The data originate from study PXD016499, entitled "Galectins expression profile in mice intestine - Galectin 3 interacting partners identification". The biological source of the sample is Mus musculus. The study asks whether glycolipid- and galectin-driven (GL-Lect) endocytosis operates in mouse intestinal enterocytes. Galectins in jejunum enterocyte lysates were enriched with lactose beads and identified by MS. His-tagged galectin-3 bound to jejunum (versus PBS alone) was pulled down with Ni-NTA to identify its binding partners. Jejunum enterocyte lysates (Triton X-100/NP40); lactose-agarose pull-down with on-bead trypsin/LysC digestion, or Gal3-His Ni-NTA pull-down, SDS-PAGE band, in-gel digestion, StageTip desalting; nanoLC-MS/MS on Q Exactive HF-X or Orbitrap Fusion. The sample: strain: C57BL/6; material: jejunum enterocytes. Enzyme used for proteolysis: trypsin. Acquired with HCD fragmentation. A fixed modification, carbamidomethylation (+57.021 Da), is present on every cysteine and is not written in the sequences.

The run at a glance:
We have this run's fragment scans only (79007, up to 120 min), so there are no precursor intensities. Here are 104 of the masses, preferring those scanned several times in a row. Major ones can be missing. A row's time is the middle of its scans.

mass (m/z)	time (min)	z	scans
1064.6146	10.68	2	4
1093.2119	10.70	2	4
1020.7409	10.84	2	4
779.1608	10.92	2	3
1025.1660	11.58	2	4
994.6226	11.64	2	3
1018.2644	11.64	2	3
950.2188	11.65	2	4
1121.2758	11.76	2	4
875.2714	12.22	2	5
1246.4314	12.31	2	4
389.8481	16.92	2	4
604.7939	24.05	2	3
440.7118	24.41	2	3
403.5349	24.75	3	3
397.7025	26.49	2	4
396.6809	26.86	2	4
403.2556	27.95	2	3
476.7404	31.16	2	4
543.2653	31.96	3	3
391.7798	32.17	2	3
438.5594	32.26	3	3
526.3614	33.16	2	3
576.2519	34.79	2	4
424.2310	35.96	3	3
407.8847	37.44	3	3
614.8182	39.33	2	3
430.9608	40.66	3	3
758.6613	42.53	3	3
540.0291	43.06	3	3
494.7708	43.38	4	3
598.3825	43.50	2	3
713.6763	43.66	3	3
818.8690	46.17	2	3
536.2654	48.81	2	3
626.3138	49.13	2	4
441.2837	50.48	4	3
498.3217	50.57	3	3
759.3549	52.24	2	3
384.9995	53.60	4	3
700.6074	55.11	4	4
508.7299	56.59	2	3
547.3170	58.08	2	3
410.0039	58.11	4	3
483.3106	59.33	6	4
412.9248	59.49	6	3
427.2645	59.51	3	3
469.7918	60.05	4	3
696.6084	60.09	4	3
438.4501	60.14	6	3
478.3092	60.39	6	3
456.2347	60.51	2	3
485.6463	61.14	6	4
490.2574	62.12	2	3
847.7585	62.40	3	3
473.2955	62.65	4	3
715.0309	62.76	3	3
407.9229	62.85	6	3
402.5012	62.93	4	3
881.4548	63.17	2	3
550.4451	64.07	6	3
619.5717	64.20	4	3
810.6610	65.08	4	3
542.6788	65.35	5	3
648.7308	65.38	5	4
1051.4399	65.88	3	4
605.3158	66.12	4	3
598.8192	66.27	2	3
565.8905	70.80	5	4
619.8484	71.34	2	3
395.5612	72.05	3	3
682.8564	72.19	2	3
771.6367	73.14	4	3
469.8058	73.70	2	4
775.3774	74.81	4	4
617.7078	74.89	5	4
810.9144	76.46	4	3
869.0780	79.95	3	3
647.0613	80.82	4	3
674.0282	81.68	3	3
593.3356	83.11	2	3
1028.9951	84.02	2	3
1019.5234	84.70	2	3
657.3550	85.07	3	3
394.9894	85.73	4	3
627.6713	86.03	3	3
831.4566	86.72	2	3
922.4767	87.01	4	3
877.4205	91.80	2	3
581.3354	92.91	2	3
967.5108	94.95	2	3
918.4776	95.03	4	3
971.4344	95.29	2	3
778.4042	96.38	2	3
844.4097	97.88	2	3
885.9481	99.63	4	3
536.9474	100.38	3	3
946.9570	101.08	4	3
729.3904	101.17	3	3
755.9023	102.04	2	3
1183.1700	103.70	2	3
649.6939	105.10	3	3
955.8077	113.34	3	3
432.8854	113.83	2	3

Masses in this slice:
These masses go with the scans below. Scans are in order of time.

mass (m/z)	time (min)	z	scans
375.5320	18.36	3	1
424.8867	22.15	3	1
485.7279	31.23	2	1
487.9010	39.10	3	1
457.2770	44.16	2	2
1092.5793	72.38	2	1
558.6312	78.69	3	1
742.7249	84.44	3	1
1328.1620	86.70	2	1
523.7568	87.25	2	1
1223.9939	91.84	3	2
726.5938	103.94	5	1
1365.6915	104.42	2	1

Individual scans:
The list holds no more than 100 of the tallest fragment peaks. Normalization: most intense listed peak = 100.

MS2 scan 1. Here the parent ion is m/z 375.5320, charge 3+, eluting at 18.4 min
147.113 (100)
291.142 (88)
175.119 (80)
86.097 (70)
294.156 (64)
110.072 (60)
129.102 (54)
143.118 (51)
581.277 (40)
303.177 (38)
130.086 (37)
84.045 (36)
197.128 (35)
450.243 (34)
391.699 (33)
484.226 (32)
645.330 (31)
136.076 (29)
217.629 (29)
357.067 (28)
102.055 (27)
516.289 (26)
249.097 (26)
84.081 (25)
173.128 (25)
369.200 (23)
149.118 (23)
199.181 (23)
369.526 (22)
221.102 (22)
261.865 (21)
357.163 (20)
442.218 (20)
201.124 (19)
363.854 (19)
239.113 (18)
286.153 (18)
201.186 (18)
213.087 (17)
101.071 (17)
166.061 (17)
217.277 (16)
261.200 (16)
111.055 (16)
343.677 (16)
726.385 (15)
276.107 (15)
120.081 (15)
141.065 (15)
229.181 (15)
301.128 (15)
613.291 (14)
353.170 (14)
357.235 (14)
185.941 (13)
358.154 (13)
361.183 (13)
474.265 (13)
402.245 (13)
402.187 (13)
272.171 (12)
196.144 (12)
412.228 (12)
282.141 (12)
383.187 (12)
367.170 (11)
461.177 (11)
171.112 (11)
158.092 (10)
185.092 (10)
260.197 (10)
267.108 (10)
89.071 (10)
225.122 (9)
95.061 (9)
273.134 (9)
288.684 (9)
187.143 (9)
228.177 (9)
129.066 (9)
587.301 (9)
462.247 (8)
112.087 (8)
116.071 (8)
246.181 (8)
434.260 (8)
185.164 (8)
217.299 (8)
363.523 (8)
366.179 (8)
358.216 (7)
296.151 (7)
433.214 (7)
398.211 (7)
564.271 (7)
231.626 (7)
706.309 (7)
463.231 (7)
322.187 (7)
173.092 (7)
Labelled peaks: y1 +R 175.119; y2 +Q 303.177; y3 +V 402.245; y4 +N 516.289; y5 +E 645.330; y6²⁺ +H 391.699; y7²⁺ +T 442.218; y1-NH3 158.092; y2-NH3 286.153; y6-NH3²⁺ 383.187; y7-H2O²⁺ 433.214; b2-NH3 225.122; b4-H2O 462.247; b4-NH3 463.231; b4-H2O²⁺ 231.626; b6-NH3 706.309; b6-H2O²⁺ 353.170; a1 101.071; precursor-H2O³⁺ 369.526; immonium E-H2O 84.045; immonium L/I 86.097; immonium E 102.055; immonium H 110.072; immonium R-NH3 112.087
Leading candidate: QLTHENVQR (firm, 99%)

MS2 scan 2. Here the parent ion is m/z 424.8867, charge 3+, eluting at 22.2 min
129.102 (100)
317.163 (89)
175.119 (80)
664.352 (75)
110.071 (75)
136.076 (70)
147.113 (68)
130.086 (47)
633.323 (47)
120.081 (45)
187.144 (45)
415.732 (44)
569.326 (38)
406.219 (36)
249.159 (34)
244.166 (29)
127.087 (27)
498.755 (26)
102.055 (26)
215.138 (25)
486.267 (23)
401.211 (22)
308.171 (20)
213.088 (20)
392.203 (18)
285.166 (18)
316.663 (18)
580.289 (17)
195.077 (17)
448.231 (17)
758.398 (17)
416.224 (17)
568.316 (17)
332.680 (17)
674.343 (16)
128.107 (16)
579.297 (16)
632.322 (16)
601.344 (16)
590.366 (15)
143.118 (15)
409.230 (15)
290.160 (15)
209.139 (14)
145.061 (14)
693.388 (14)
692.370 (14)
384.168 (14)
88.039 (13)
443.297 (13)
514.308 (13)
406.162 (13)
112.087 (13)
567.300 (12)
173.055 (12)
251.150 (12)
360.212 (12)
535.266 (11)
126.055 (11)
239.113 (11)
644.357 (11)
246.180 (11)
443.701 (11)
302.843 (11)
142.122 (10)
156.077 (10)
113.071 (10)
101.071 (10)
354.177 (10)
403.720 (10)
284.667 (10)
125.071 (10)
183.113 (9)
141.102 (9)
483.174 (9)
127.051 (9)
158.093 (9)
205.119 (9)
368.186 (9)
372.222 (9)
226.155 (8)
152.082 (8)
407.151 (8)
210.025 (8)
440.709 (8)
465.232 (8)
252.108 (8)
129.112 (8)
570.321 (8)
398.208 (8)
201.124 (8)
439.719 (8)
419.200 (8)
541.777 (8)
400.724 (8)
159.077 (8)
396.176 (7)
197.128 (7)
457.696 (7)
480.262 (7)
Labelled peaks: y1 +K 147.113; y2 +V 246.180; y3²⁺ +F 197.128; y5 +HN 644.357; y6 +N 758.398; y7²⁺ +H 448.231; y8²⁺ +T 498.755; y9²⁺ +Y 580.289; b7²⁺ 440.709; y1-H2O 129.102; y1-NH3 130.086; y7-NH3²⁺ 439.719; a2 249.159; immonium H 110.071; immonium F 120.081; immonium Y 136.076
Leading candidate: LYTHNHNFVK (firm, 99%)

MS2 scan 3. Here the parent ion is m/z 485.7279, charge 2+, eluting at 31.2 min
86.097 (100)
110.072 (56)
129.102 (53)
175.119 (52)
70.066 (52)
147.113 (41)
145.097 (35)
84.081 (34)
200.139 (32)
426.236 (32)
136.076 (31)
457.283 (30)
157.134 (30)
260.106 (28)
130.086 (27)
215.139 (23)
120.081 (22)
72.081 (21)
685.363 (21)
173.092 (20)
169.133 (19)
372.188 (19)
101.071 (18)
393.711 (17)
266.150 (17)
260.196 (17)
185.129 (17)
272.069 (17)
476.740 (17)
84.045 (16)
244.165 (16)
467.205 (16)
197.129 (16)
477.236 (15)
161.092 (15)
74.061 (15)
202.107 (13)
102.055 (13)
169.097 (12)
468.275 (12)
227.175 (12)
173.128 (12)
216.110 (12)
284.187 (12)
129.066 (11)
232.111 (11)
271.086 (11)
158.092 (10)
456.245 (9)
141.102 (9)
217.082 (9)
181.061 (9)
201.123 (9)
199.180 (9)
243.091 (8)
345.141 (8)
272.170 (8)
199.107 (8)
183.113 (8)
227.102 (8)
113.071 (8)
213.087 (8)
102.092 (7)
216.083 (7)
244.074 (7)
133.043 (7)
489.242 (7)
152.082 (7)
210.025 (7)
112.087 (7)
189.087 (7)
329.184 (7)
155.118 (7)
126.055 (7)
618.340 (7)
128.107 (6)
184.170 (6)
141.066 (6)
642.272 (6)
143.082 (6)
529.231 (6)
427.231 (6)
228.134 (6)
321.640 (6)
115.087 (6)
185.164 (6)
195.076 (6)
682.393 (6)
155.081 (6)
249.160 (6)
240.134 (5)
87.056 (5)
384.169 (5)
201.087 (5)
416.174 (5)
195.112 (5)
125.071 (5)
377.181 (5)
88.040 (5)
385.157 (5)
Labelled peaks: y2 +AA 161.092; y4 +PA 329.184; y5 +P 426.236; b2 +SE 217.082; b3 +Q 345.141; b4 +A 416.174; b6 +EP 642.272; y2-H2O 143.082; a2 189.087; immonium P 70.066; immonium E-H2O 84.045; immonium Q 101.071; immonium E 102.055
Leading candidate: SEQAEPPAAA (fair, 75%)

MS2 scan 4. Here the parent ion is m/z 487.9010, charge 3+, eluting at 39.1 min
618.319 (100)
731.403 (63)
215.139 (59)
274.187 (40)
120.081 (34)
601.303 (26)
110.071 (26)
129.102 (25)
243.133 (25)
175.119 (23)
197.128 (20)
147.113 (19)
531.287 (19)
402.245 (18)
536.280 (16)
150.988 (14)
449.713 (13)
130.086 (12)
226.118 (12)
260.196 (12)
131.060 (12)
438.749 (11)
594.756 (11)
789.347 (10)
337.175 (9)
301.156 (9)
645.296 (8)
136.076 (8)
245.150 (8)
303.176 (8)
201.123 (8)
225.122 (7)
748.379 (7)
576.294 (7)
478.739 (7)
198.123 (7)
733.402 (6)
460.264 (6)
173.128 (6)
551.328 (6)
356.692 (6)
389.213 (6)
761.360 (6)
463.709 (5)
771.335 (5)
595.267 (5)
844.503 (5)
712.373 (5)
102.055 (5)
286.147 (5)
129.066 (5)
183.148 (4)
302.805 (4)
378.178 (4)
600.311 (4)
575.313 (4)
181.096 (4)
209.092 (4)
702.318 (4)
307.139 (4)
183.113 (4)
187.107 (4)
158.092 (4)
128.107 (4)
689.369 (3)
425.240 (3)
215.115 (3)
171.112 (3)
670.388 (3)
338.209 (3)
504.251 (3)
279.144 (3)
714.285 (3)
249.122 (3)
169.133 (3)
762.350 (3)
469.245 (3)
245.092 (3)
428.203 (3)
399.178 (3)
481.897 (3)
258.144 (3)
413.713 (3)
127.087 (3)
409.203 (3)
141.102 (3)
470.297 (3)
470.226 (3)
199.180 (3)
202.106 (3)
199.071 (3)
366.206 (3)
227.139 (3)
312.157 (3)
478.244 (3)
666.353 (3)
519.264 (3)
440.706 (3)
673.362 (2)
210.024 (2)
Labelled peaks: y1 +R 175.119; y2 +V 274.187; y3 +D 389.213; y4 +F 536.280; y5²⁺ +H 337.175; y7²⁺ +GS 409.203; b5 645.296; b6 +G 702.318; b7 +S 789.347; b8²⁺ +H 463.709; b10²⁺ +FD 594.756; y1-NH3 158.092; b7-H2O 771.335; a2 249.122; a7 761.360; precursor-H2O³⁺ 481.897; immonium E 102.055; immonium H 110.071; immonium F 120.081
Leading candidate: FERPDGSHFDVR (firm, 99%)

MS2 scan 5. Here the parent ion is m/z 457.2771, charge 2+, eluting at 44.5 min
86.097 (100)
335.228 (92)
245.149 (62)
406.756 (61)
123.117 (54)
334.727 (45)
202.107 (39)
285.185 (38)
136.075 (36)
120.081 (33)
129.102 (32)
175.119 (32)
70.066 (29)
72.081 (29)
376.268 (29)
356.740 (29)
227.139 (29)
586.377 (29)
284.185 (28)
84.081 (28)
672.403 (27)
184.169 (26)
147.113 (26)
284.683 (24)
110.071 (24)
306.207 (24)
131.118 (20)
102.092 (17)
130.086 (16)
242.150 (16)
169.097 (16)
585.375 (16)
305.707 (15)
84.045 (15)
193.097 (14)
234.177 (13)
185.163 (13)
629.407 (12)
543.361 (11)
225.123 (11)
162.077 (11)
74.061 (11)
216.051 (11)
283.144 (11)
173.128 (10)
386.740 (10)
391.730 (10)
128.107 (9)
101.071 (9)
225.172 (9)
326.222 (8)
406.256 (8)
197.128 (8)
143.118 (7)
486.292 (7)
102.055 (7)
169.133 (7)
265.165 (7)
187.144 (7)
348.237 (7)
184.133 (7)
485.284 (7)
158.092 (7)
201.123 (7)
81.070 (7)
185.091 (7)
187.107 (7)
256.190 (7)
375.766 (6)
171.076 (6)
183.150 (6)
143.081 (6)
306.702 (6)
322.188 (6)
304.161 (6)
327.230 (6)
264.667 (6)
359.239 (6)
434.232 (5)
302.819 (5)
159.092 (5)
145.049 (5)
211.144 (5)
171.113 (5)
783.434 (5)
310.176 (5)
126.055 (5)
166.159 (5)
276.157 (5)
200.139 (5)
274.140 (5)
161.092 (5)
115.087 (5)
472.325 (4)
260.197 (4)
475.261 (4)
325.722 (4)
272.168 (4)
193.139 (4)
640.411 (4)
Labelled peaks: y1 +R 175.119; y3 +IA 359.239; y4 +L 472.325; y5 +A 543.361; y6 +E 672.403; b2 +LQ 242.150; y1-NH3 158.092; y7-NH3 783.434; y7-H2O²⁺ 391.730; b2-NH3 225.123; immonium E-H2O 84.045; immonium L/I 86.097; immonium Q 101.071; immonium E 102.055
Leading candidate: LQEALIAR (good, 90%)

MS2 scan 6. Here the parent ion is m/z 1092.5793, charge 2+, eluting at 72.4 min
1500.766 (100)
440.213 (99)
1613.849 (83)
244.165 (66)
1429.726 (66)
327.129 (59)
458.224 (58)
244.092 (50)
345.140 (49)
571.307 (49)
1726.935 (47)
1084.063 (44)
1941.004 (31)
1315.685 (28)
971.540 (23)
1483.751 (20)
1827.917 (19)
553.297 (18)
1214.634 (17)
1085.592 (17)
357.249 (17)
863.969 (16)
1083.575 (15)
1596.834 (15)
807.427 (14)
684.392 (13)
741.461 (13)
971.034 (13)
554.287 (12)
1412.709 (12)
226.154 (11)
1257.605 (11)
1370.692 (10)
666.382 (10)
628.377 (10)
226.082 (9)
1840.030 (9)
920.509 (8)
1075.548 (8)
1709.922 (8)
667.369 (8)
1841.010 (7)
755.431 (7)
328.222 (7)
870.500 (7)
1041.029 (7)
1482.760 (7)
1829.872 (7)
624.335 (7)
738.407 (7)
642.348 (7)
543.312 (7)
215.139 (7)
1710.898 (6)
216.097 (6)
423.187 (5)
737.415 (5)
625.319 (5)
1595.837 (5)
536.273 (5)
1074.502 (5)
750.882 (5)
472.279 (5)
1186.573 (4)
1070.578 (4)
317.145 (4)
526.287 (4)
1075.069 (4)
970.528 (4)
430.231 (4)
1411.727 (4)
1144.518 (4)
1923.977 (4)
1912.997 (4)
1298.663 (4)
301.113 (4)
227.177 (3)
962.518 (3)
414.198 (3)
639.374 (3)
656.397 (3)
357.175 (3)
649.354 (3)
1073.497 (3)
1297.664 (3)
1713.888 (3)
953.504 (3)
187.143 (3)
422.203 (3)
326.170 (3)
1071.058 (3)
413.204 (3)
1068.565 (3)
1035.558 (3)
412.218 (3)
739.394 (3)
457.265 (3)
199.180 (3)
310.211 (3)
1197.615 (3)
Labelled peaks: y2 +PK 244.165; y3 +L 357.249; y4 +D 472.279; y5 +R 628.377; y6 +L 741.461; y7 +E 870.500; y9 +NT 1085.592; y10 +E 1214.634; y11 +T 1315.685; y12 +N 1429.726; y13 +A 1500.766; y13²⁺ 750.882; y14 +L 1613.849; y14²⁺ 807.427; y15 +I 1726.935; y15²⁺ 863.969; y16 +I 1840.030; y16²⁺ 920.509; y17²⁺ +T 971.034; y18²⁺ +E 1035.558; b2 +NE 244.092; b3 +T 345.140; b4 +I 458.224; b5 +I 571.307; b6 +L 684.392; b7 +A 755.431; b9 +NT 970.528; b16 1827.917; b17 +L 1941.004; y2-H2O 226.154; y9-NH3 1068.565; y10-NH3 1197.615; y11-H2O 1297.664; y11-NH3 1298.663; y12-H2O 1411.727; y12-NH3 1412.709; y13-H2O 1482.760; y13-NH3 1483.751; y14-H2O 1595.837; y14-NH3 1596.834; y17-NH3²⁺ 962.518; b2-H2O 226.082; b3-H2O 327.129; b4-H2O 440.213; b5-H2O 553.297; b5-NH3 554.287; b6-H2O 666.382; b6-NH3 667.369; b7-H2O 737.415; b7-NH3 738.407; b17-NH3 1923.977; a2 216.097; a3 317.145; a4 430.231; a5 543.312; a6 656.397; a17 1912.997; precursor-H2O²⁺ 1083.575; precursor-NH3²⁺ 1084.063; int TI-CO 187.143; int II-CO 199.180; int TI 215.139; int II 227.177; int TII-H2O 310.211; int DLP 326.170; int TII 328.222; int ETII 457.265; y17²⁺ iso1 971.540
Leading candidate: NETIILANTENTELRDLPK (firm, 99%)

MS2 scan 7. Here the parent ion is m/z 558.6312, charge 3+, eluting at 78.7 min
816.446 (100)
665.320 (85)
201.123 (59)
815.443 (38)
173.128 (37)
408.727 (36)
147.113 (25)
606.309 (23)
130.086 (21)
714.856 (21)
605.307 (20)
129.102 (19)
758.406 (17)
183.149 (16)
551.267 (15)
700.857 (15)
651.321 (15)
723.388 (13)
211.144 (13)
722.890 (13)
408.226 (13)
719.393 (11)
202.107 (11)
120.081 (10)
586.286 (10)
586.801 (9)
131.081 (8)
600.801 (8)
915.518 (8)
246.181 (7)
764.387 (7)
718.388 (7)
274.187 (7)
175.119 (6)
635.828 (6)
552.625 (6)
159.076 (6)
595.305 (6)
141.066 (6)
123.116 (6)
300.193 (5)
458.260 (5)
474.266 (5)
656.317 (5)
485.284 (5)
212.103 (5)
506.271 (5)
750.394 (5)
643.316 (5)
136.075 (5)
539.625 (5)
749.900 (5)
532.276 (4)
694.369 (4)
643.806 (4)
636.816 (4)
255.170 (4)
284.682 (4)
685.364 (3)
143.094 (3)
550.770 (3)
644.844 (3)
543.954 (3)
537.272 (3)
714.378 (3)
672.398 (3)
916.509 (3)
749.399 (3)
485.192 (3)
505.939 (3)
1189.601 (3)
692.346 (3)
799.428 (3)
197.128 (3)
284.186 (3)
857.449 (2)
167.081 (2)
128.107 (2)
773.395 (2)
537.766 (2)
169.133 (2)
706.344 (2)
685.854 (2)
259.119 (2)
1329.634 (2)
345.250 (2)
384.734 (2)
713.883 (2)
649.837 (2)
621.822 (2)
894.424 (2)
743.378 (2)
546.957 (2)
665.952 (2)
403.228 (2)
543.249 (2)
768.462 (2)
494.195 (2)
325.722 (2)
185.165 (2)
Labelled peaks: y1 +K 147.113; y2 +V 246.181; y3 +V 345.250; y3²⁺ 173.128; y8 894.424; y11²⁺ +PVV 595.305; y12²⁺ +V 644.844; y14²⁺ +GV 722.890; y15²⁺ +A 758.406; y15³⁺ 505.939; y16³⁺ +T 539.625; b2 +GT 159.076; b14 1329.634; y1-H2O 129.102; y1-NH3 130.086; y11-NH3²⁺ 586.801; y14-H2O²⁺ 713.883; y14-NH3²⁺ 714.378; y15-H2O²⁺ 749.399; y15-NH3²⁺ 749.900; b2-H2O 141.066; b3-H2O 212.103; a2 131.081; precursor-H2O³⁺ 552.625; y15³⁺ iso1 506.271; y14²⁺ iso1 723.388
Leading candidate: GTAGVVPVVPGEVEVVK, carrying a calcium ion in place of two protons (+37.947 Da) at an undetermined site (good, 90%)

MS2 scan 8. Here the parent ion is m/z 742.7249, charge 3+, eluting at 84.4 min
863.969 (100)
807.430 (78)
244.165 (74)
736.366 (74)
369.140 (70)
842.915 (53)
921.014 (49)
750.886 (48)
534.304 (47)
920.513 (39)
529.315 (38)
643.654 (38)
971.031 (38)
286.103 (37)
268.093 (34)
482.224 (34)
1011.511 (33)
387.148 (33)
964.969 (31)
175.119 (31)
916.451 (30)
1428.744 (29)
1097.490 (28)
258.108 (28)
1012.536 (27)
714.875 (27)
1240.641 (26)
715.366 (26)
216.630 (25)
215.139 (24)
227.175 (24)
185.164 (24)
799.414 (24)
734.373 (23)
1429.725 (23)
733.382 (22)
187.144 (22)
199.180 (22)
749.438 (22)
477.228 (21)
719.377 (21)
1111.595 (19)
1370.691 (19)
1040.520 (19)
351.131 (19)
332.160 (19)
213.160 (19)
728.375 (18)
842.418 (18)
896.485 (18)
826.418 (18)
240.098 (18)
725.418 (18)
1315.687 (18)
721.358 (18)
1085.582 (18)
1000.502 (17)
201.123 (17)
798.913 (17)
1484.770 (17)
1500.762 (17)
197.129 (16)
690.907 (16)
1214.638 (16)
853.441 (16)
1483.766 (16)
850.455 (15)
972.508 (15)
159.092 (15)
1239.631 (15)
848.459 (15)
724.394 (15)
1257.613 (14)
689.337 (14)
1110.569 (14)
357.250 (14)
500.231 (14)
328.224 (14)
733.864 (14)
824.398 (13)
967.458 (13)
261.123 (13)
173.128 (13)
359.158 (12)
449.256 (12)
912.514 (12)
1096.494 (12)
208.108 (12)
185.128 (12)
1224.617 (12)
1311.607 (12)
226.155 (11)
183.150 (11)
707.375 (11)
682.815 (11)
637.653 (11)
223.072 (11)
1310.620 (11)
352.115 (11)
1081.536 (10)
Against scan 6, the neutral mass is about 42.01 Da heavier. Shared peaks include scan 6's y11, y12, y13, y13²⁺, y14²⁺, y15²⁺, y16²⁺ and y17²⁺. Moved by the same mass: scan 6's b2 to 286.103, b3 to 387.148, b4 to 500.231, b9 to 1012.536.
Labelled peaks: y2 +PK 244.165; y3 +L 357.250; y9 1085.582; y10 +E 1214.638; y11 +T 1315.687; y12 +N 1429.725; y12²⁺ 715.366; y13 +A 1500.762; y13²⁺ 750.886; y14²⁺ +L 807.430; y15²⁺ +I 863.969; y16²⁺ +I 920.513; y17²⁺ +T 971.031; b2 +[Acetyl]-NE 286.103; b3 +T 387.148; b4 +I 500.231; b9 1012.536; b18²⁺ 1040.520; y2-H2O 226.155; y9-H2O²⁺ 534.304; y14-NH3²⁺ 798.913; b2-H2O 268.093; b3-H2O 369.140; b4-H2O 482.224; a2 258.108; a3 359.158; int TII 328.224; y14-NH3²⁺ iso1 799.414; y16²⁺ iso1 921.014
Leading candidate: [Acetyl]-NETIILANTENTELRDLPK (fair, 65%)

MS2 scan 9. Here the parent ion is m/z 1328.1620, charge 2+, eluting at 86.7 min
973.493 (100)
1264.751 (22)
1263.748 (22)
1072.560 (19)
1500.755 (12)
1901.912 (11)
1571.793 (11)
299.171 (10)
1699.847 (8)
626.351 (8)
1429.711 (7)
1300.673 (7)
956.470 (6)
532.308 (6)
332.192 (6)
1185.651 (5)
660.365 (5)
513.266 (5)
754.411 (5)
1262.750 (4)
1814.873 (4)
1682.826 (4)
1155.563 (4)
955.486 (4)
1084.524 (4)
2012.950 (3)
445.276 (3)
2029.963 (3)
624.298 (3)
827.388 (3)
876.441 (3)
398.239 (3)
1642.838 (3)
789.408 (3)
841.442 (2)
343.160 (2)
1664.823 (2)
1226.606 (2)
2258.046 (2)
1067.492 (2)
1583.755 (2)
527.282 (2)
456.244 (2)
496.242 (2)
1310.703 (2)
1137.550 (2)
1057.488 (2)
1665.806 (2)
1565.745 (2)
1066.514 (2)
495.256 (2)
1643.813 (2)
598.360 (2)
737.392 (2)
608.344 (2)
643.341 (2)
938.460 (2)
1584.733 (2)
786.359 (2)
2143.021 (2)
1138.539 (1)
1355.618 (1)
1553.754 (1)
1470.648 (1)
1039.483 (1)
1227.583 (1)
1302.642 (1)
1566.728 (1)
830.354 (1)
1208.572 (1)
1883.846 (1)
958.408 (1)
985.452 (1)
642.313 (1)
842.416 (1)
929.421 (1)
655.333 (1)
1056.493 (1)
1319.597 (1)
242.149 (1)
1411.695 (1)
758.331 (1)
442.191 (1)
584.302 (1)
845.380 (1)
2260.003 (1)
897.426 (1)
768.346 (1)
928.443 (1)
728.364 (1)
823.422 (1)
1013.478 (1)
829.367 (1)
Labelled peaks: y3 +GQK 332.192; y4 +L 445.276; y5 +S 532.308; y6 +Q 660.365; y7 +E 789.408; y8 +S 876.441; y9 +P 973.493; y10 +V 1072.560; y11 +I 1185.651; y12 +D 1300.673; y13 +E 1429.711; y14 +A 1500.755; y15 +A 1571.793; y16 +A 1642.838; y17 +G 1699.847; y18 +D 1814.873; y19 +S 1901.912; y20 +Q 2029.963; b3 +GLQ 299.171; b4 +V 398.239; b5 +D 513.266; b6 +L 626.351; b7 +Q 754.411; b8 +S 841.442; b9 +D 956.470; b10 +G 1013.478; b11 +A 1084.524; b12 +A 1155.563; b13 +A 1226.606; b16 +EDI 1583.755; b17 +V 1682.826; y6-NH3 643.341; y9-H2O 955.486; y13-H2O 1411.695; y20-NH3 2012.950; b5-H2O 495.256; b5-NH3 496.242; b6-H2O 608.344; b8-H2O 823.422; b9-H2O 938.460; b11-H2O 1066.514; b11-NH3 1067.492; b12-H2O 1137.550; b12-NH3 1138.539; b16-H2O 1565.745; b16-NH3 1566.728; b17-H2O 1664.823; b17-NH3 1665.806; int LQ 242.149; int QVD 343.160; int PSEQ 442.191; int LQVD 456.244
Leading candidate: GLQVDLQSDGAAAEDIVPSEQSLGQK (firm, 99%)

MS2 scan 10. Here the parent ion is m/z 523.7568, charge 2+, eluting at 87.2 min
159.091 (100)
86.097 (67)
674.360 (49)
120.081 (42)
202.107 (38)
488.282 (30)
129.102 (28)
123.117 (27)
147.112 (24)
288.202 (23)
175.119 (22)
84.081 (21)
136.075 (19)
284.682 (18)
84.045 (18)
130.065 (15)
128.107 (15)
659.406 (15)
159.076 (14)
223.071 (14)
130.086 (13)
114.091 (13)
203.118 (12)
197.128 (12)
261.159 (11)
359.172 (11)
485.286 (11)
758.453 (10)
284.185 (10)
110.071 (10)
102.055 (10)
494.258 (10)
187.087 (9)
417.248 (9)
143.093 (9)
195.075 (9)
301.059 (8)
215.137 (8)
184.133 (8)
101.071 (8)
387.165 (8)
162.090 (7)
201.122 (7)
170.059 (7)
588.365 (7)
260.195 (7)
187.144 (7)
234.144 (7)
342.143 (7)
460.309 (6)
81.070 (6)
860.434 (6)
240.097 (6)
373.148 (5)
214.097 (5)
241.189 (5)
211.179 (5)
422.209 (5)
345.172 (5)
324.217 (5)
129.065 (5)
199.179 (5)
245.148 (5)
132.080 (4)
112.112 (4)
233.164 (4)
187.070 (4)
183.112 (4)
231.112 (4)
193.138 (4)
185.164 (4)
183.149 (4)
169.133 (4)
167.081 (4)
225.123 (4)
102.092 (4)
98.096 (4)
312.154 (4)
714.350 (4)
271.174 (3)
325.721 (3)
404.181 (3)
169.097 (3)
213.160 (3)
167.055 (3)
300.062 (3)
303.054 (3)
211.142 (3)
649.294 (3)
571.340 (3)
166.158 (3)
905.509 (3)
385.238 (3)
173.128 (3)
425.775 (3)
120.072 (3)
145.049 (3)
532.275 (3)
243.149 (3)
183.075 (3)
Labelled peaks: y1 +R 175.119; y2 +I 288.202; y3 +E 417.248; y4 +A 488.282; y5 +W 674.360; y6 +W 860.434; b2 +DA 187.070; b3 +W 373.148; y2-NH3 271.174; y6-NH3²⁺ 422.209; a2 159.076; int WAE 387.165; immonium E-H2O 84.045; immonium L/I 86.097; immonium E 102.055; immonium W 159.091
Leading candidate: DAWWAEIR (firm, 99%)

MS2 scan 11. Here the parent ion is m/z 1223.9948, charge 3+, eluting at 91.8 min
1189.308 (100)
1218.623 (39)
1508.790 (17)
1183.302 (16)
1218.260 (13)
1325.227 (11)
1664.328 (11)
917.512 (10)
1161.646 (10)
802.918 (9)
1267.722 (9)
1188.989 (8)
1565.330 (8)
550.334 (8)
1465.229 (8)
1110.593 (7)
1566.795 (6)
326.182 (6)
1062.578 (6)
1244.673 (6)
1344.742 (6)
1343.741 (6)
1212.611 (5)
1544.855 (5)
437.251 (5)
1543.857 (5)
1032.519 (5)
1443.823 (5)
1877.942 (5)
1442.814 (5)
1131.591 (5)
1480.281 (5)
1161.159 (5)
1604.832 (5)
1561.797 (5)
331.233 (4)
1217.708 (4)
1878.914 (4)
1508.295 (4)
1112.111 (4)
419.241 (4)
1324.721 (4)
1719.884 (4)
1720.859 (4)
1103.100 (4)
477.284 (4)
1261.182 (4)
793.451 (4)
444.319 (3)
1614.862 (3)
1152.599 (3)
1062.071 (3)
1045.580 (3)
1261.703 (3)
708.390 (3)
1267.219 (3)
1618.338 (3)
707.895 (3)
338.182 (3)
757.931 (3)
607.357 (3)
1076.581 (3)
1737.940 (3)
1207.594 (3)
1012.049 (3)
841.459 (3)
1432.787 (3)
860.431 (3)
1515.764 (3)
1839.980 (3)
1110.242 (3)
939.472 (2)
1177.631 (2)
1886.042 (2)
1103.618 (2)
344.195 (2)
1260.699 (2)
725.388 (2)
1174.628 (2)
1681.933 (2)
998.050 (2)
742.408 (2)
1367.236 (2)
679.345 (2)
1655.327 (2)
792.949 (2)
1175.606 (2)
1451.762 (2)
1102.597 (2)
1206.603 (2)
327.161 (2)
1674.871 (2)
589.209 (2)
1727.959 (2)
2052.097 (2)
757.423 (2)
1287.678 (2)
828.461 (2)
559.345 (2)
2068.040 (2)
Labelled peaks: -
Leading candidate: not identified

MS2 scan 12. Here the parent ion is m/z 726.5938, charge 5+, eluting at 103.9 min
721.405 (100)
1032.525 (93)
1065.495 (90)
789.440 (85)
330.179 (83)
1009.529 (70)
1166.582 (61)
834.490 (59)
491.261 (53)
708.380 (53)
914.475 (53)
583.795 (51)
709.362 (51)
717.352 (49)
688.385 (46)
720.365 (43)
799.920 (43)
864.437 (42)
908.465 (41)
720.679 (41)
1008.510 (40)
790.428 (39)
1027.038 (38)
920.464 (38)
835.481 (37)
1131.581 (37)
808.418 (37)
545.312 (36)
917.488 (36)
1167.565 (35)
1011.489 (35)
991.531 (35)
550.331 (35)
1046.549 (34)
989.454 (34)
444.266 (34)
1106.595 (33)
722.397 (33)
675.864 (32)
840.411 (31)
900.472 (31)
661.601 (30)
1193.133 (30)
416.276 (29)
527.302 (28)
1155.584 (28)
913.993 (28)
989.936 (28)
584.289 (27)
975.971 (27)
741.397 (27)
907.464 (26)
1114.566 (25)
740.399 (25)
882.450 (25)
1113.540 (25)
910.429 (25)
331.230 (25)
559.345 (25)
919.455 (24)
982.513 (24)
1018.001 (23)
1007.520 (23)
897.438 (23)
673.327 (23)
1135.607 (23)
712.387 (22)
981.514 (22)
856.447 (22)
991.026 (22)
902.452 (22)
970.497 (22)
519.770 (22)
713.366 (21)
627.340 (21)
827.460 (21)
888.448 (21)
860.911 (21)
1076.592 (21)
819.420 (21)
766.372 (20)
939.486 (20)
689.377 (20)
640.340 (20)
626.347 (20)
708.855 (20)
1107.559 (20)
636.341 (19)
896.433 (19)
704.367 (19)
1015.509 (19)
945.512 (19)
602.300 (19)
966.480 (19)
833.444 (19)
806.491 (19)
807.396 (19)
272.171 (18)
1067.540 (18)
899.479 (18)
Labelled peaks: y3 +LAK 331.230; y5 +DI 559.345; y6 +E 688.385; y7 +T 789.440; y8 +Q 917.488; y9 +D 1032.525; y10 +V 1131.581; y19²⁺ 991.026; b5 550.331; b8 +GGG 721.405; b9 +L 834.490; b10 +M[Oxidation] 981.514; b10²⁺ 491.261; b11²⁺ +G 519.770; b13 +AG 1166.582; b13²⁺ 583.795; b14²⁺ +I 640.340; b15²⁺ +A 675.864; b26²⁺ 1193.133; b27³⁺ +L 833.444; y8-H2O 899.479; y8-NH3 900.472; y9-NH3 1015.509; y10-NH3 1114.566; y19-NH3²⁺ 982.513; b22-NH3²⁺ 966.480; y19²⁺ iso1 991.531
Leading candidate: HVTVIGGGLM[Oxidation]GAGIAQVAAATGHTVVLVDQTEDILAK (good, 90%)

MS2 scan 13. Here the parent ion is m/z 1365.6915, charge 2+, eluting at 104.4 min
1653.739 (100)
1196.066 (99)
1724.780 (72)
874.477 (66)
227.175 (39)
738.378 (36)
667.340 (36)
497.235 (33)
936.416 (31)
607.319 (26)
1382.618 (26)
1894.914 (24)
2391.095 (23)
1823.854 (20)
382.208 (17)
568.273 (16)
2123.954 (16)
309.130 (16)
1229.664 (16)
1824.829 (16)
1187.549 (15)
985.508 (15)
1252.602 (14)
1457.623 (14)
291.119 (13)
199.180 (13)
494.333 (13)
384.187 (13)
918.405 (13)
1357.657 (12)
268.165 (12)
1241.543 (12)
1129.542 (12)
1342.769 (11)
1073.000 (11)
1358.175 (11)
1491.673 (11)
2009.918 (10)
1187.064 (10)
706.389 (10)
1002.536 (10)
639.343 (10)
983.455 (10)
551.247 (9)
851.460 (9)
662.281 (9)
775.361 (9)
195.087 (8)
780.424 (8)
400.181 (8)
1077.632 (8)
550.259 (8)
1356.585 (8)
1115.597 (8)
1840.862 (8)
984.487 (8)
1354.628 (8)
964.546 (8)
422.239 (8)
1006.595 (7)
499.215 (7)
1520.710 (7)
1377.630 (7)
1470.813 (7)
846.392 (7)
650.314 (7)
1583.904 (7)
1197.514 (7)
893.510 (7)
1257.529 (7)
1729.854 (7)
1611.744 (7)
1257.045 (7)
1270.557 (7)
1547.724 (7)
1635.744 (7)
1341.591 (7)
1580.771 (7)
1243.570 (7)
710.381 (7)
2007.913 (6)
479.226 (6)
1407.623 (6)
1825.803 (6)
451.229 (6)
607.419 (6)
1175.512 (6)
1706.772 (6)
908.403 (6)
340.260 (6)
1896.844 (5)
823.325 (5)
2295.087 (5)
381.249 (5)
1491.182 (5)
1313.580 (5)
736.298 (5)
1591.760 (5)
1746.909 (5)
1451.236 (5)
Labelled peaks: y3 +HID 384.187; y4 +D 499.215; y5 +Y 662.281; y6 +L 775.361; y7 +A 846.392; y8 +H 983.455; y10 +EE 1241.543; y11 +D 1356.585; y12 +T 1457.623; y14 +PV 1653.739; y15 +A 1724.780; y16 +V 1823.854; y18 +DA 2009.918; y19 +N 2123.954; y22 +PGI 2391.095; y22²⁺ 1196.066; y23²⁺ +I 1252.602; b2 +IL 227.175; b3 +I 340.260; b5 +PG 494.333; b6 +I 607.419; b10 1006.595; b11 +A 1077.632; y14-H2O 1635.744; y15-H2O 1706.772; y22-H2O²⁺ 1187.064; y22-NH3²⁺ 1187.549; a2 199.180; int IPG 268.165; int LIPG 381.249; int PGIN 382.208; int GIND 400.181; int EHAL 451.229; int PGIND 497.235; int PGINDA 568.273
Leading candidate: ILIPGINDAVAPVTDEEHALYDHID (firm, 99%)

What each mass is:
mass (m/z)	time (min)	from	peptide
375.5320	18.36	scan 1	QLTHENVQR
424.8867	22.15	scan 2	LYTHNHNFVK
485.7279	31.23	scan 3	SEQAEPPAAA (uncertain)
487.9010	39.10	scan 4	FERPDGSHFDVR
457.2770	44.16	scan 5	LQEALIAR
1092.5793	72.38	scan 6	NETIILANTENTELRDLPK
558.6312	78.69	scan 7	GTAGVVPVVPGEVEVVK with a calcium ion in place of two protons (+37.947 Da) (unlocalised)
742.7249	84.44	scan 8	[Acetyl]-NETIILANTENTELRDLPK (uncertain)
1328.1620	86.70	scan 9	GLQVDLQSDGAAAEDIVPSEQSLGQK
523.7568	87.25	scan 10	DAWWAEIR
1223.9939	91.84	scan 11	no label
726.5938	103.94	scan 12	HVTVIGGGLM[Oxidation]GAGIAQVAAATGHTVVLVDQTEDILAK
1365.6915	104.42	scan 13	ILIPGINDAVAPVTDEEHALYDHID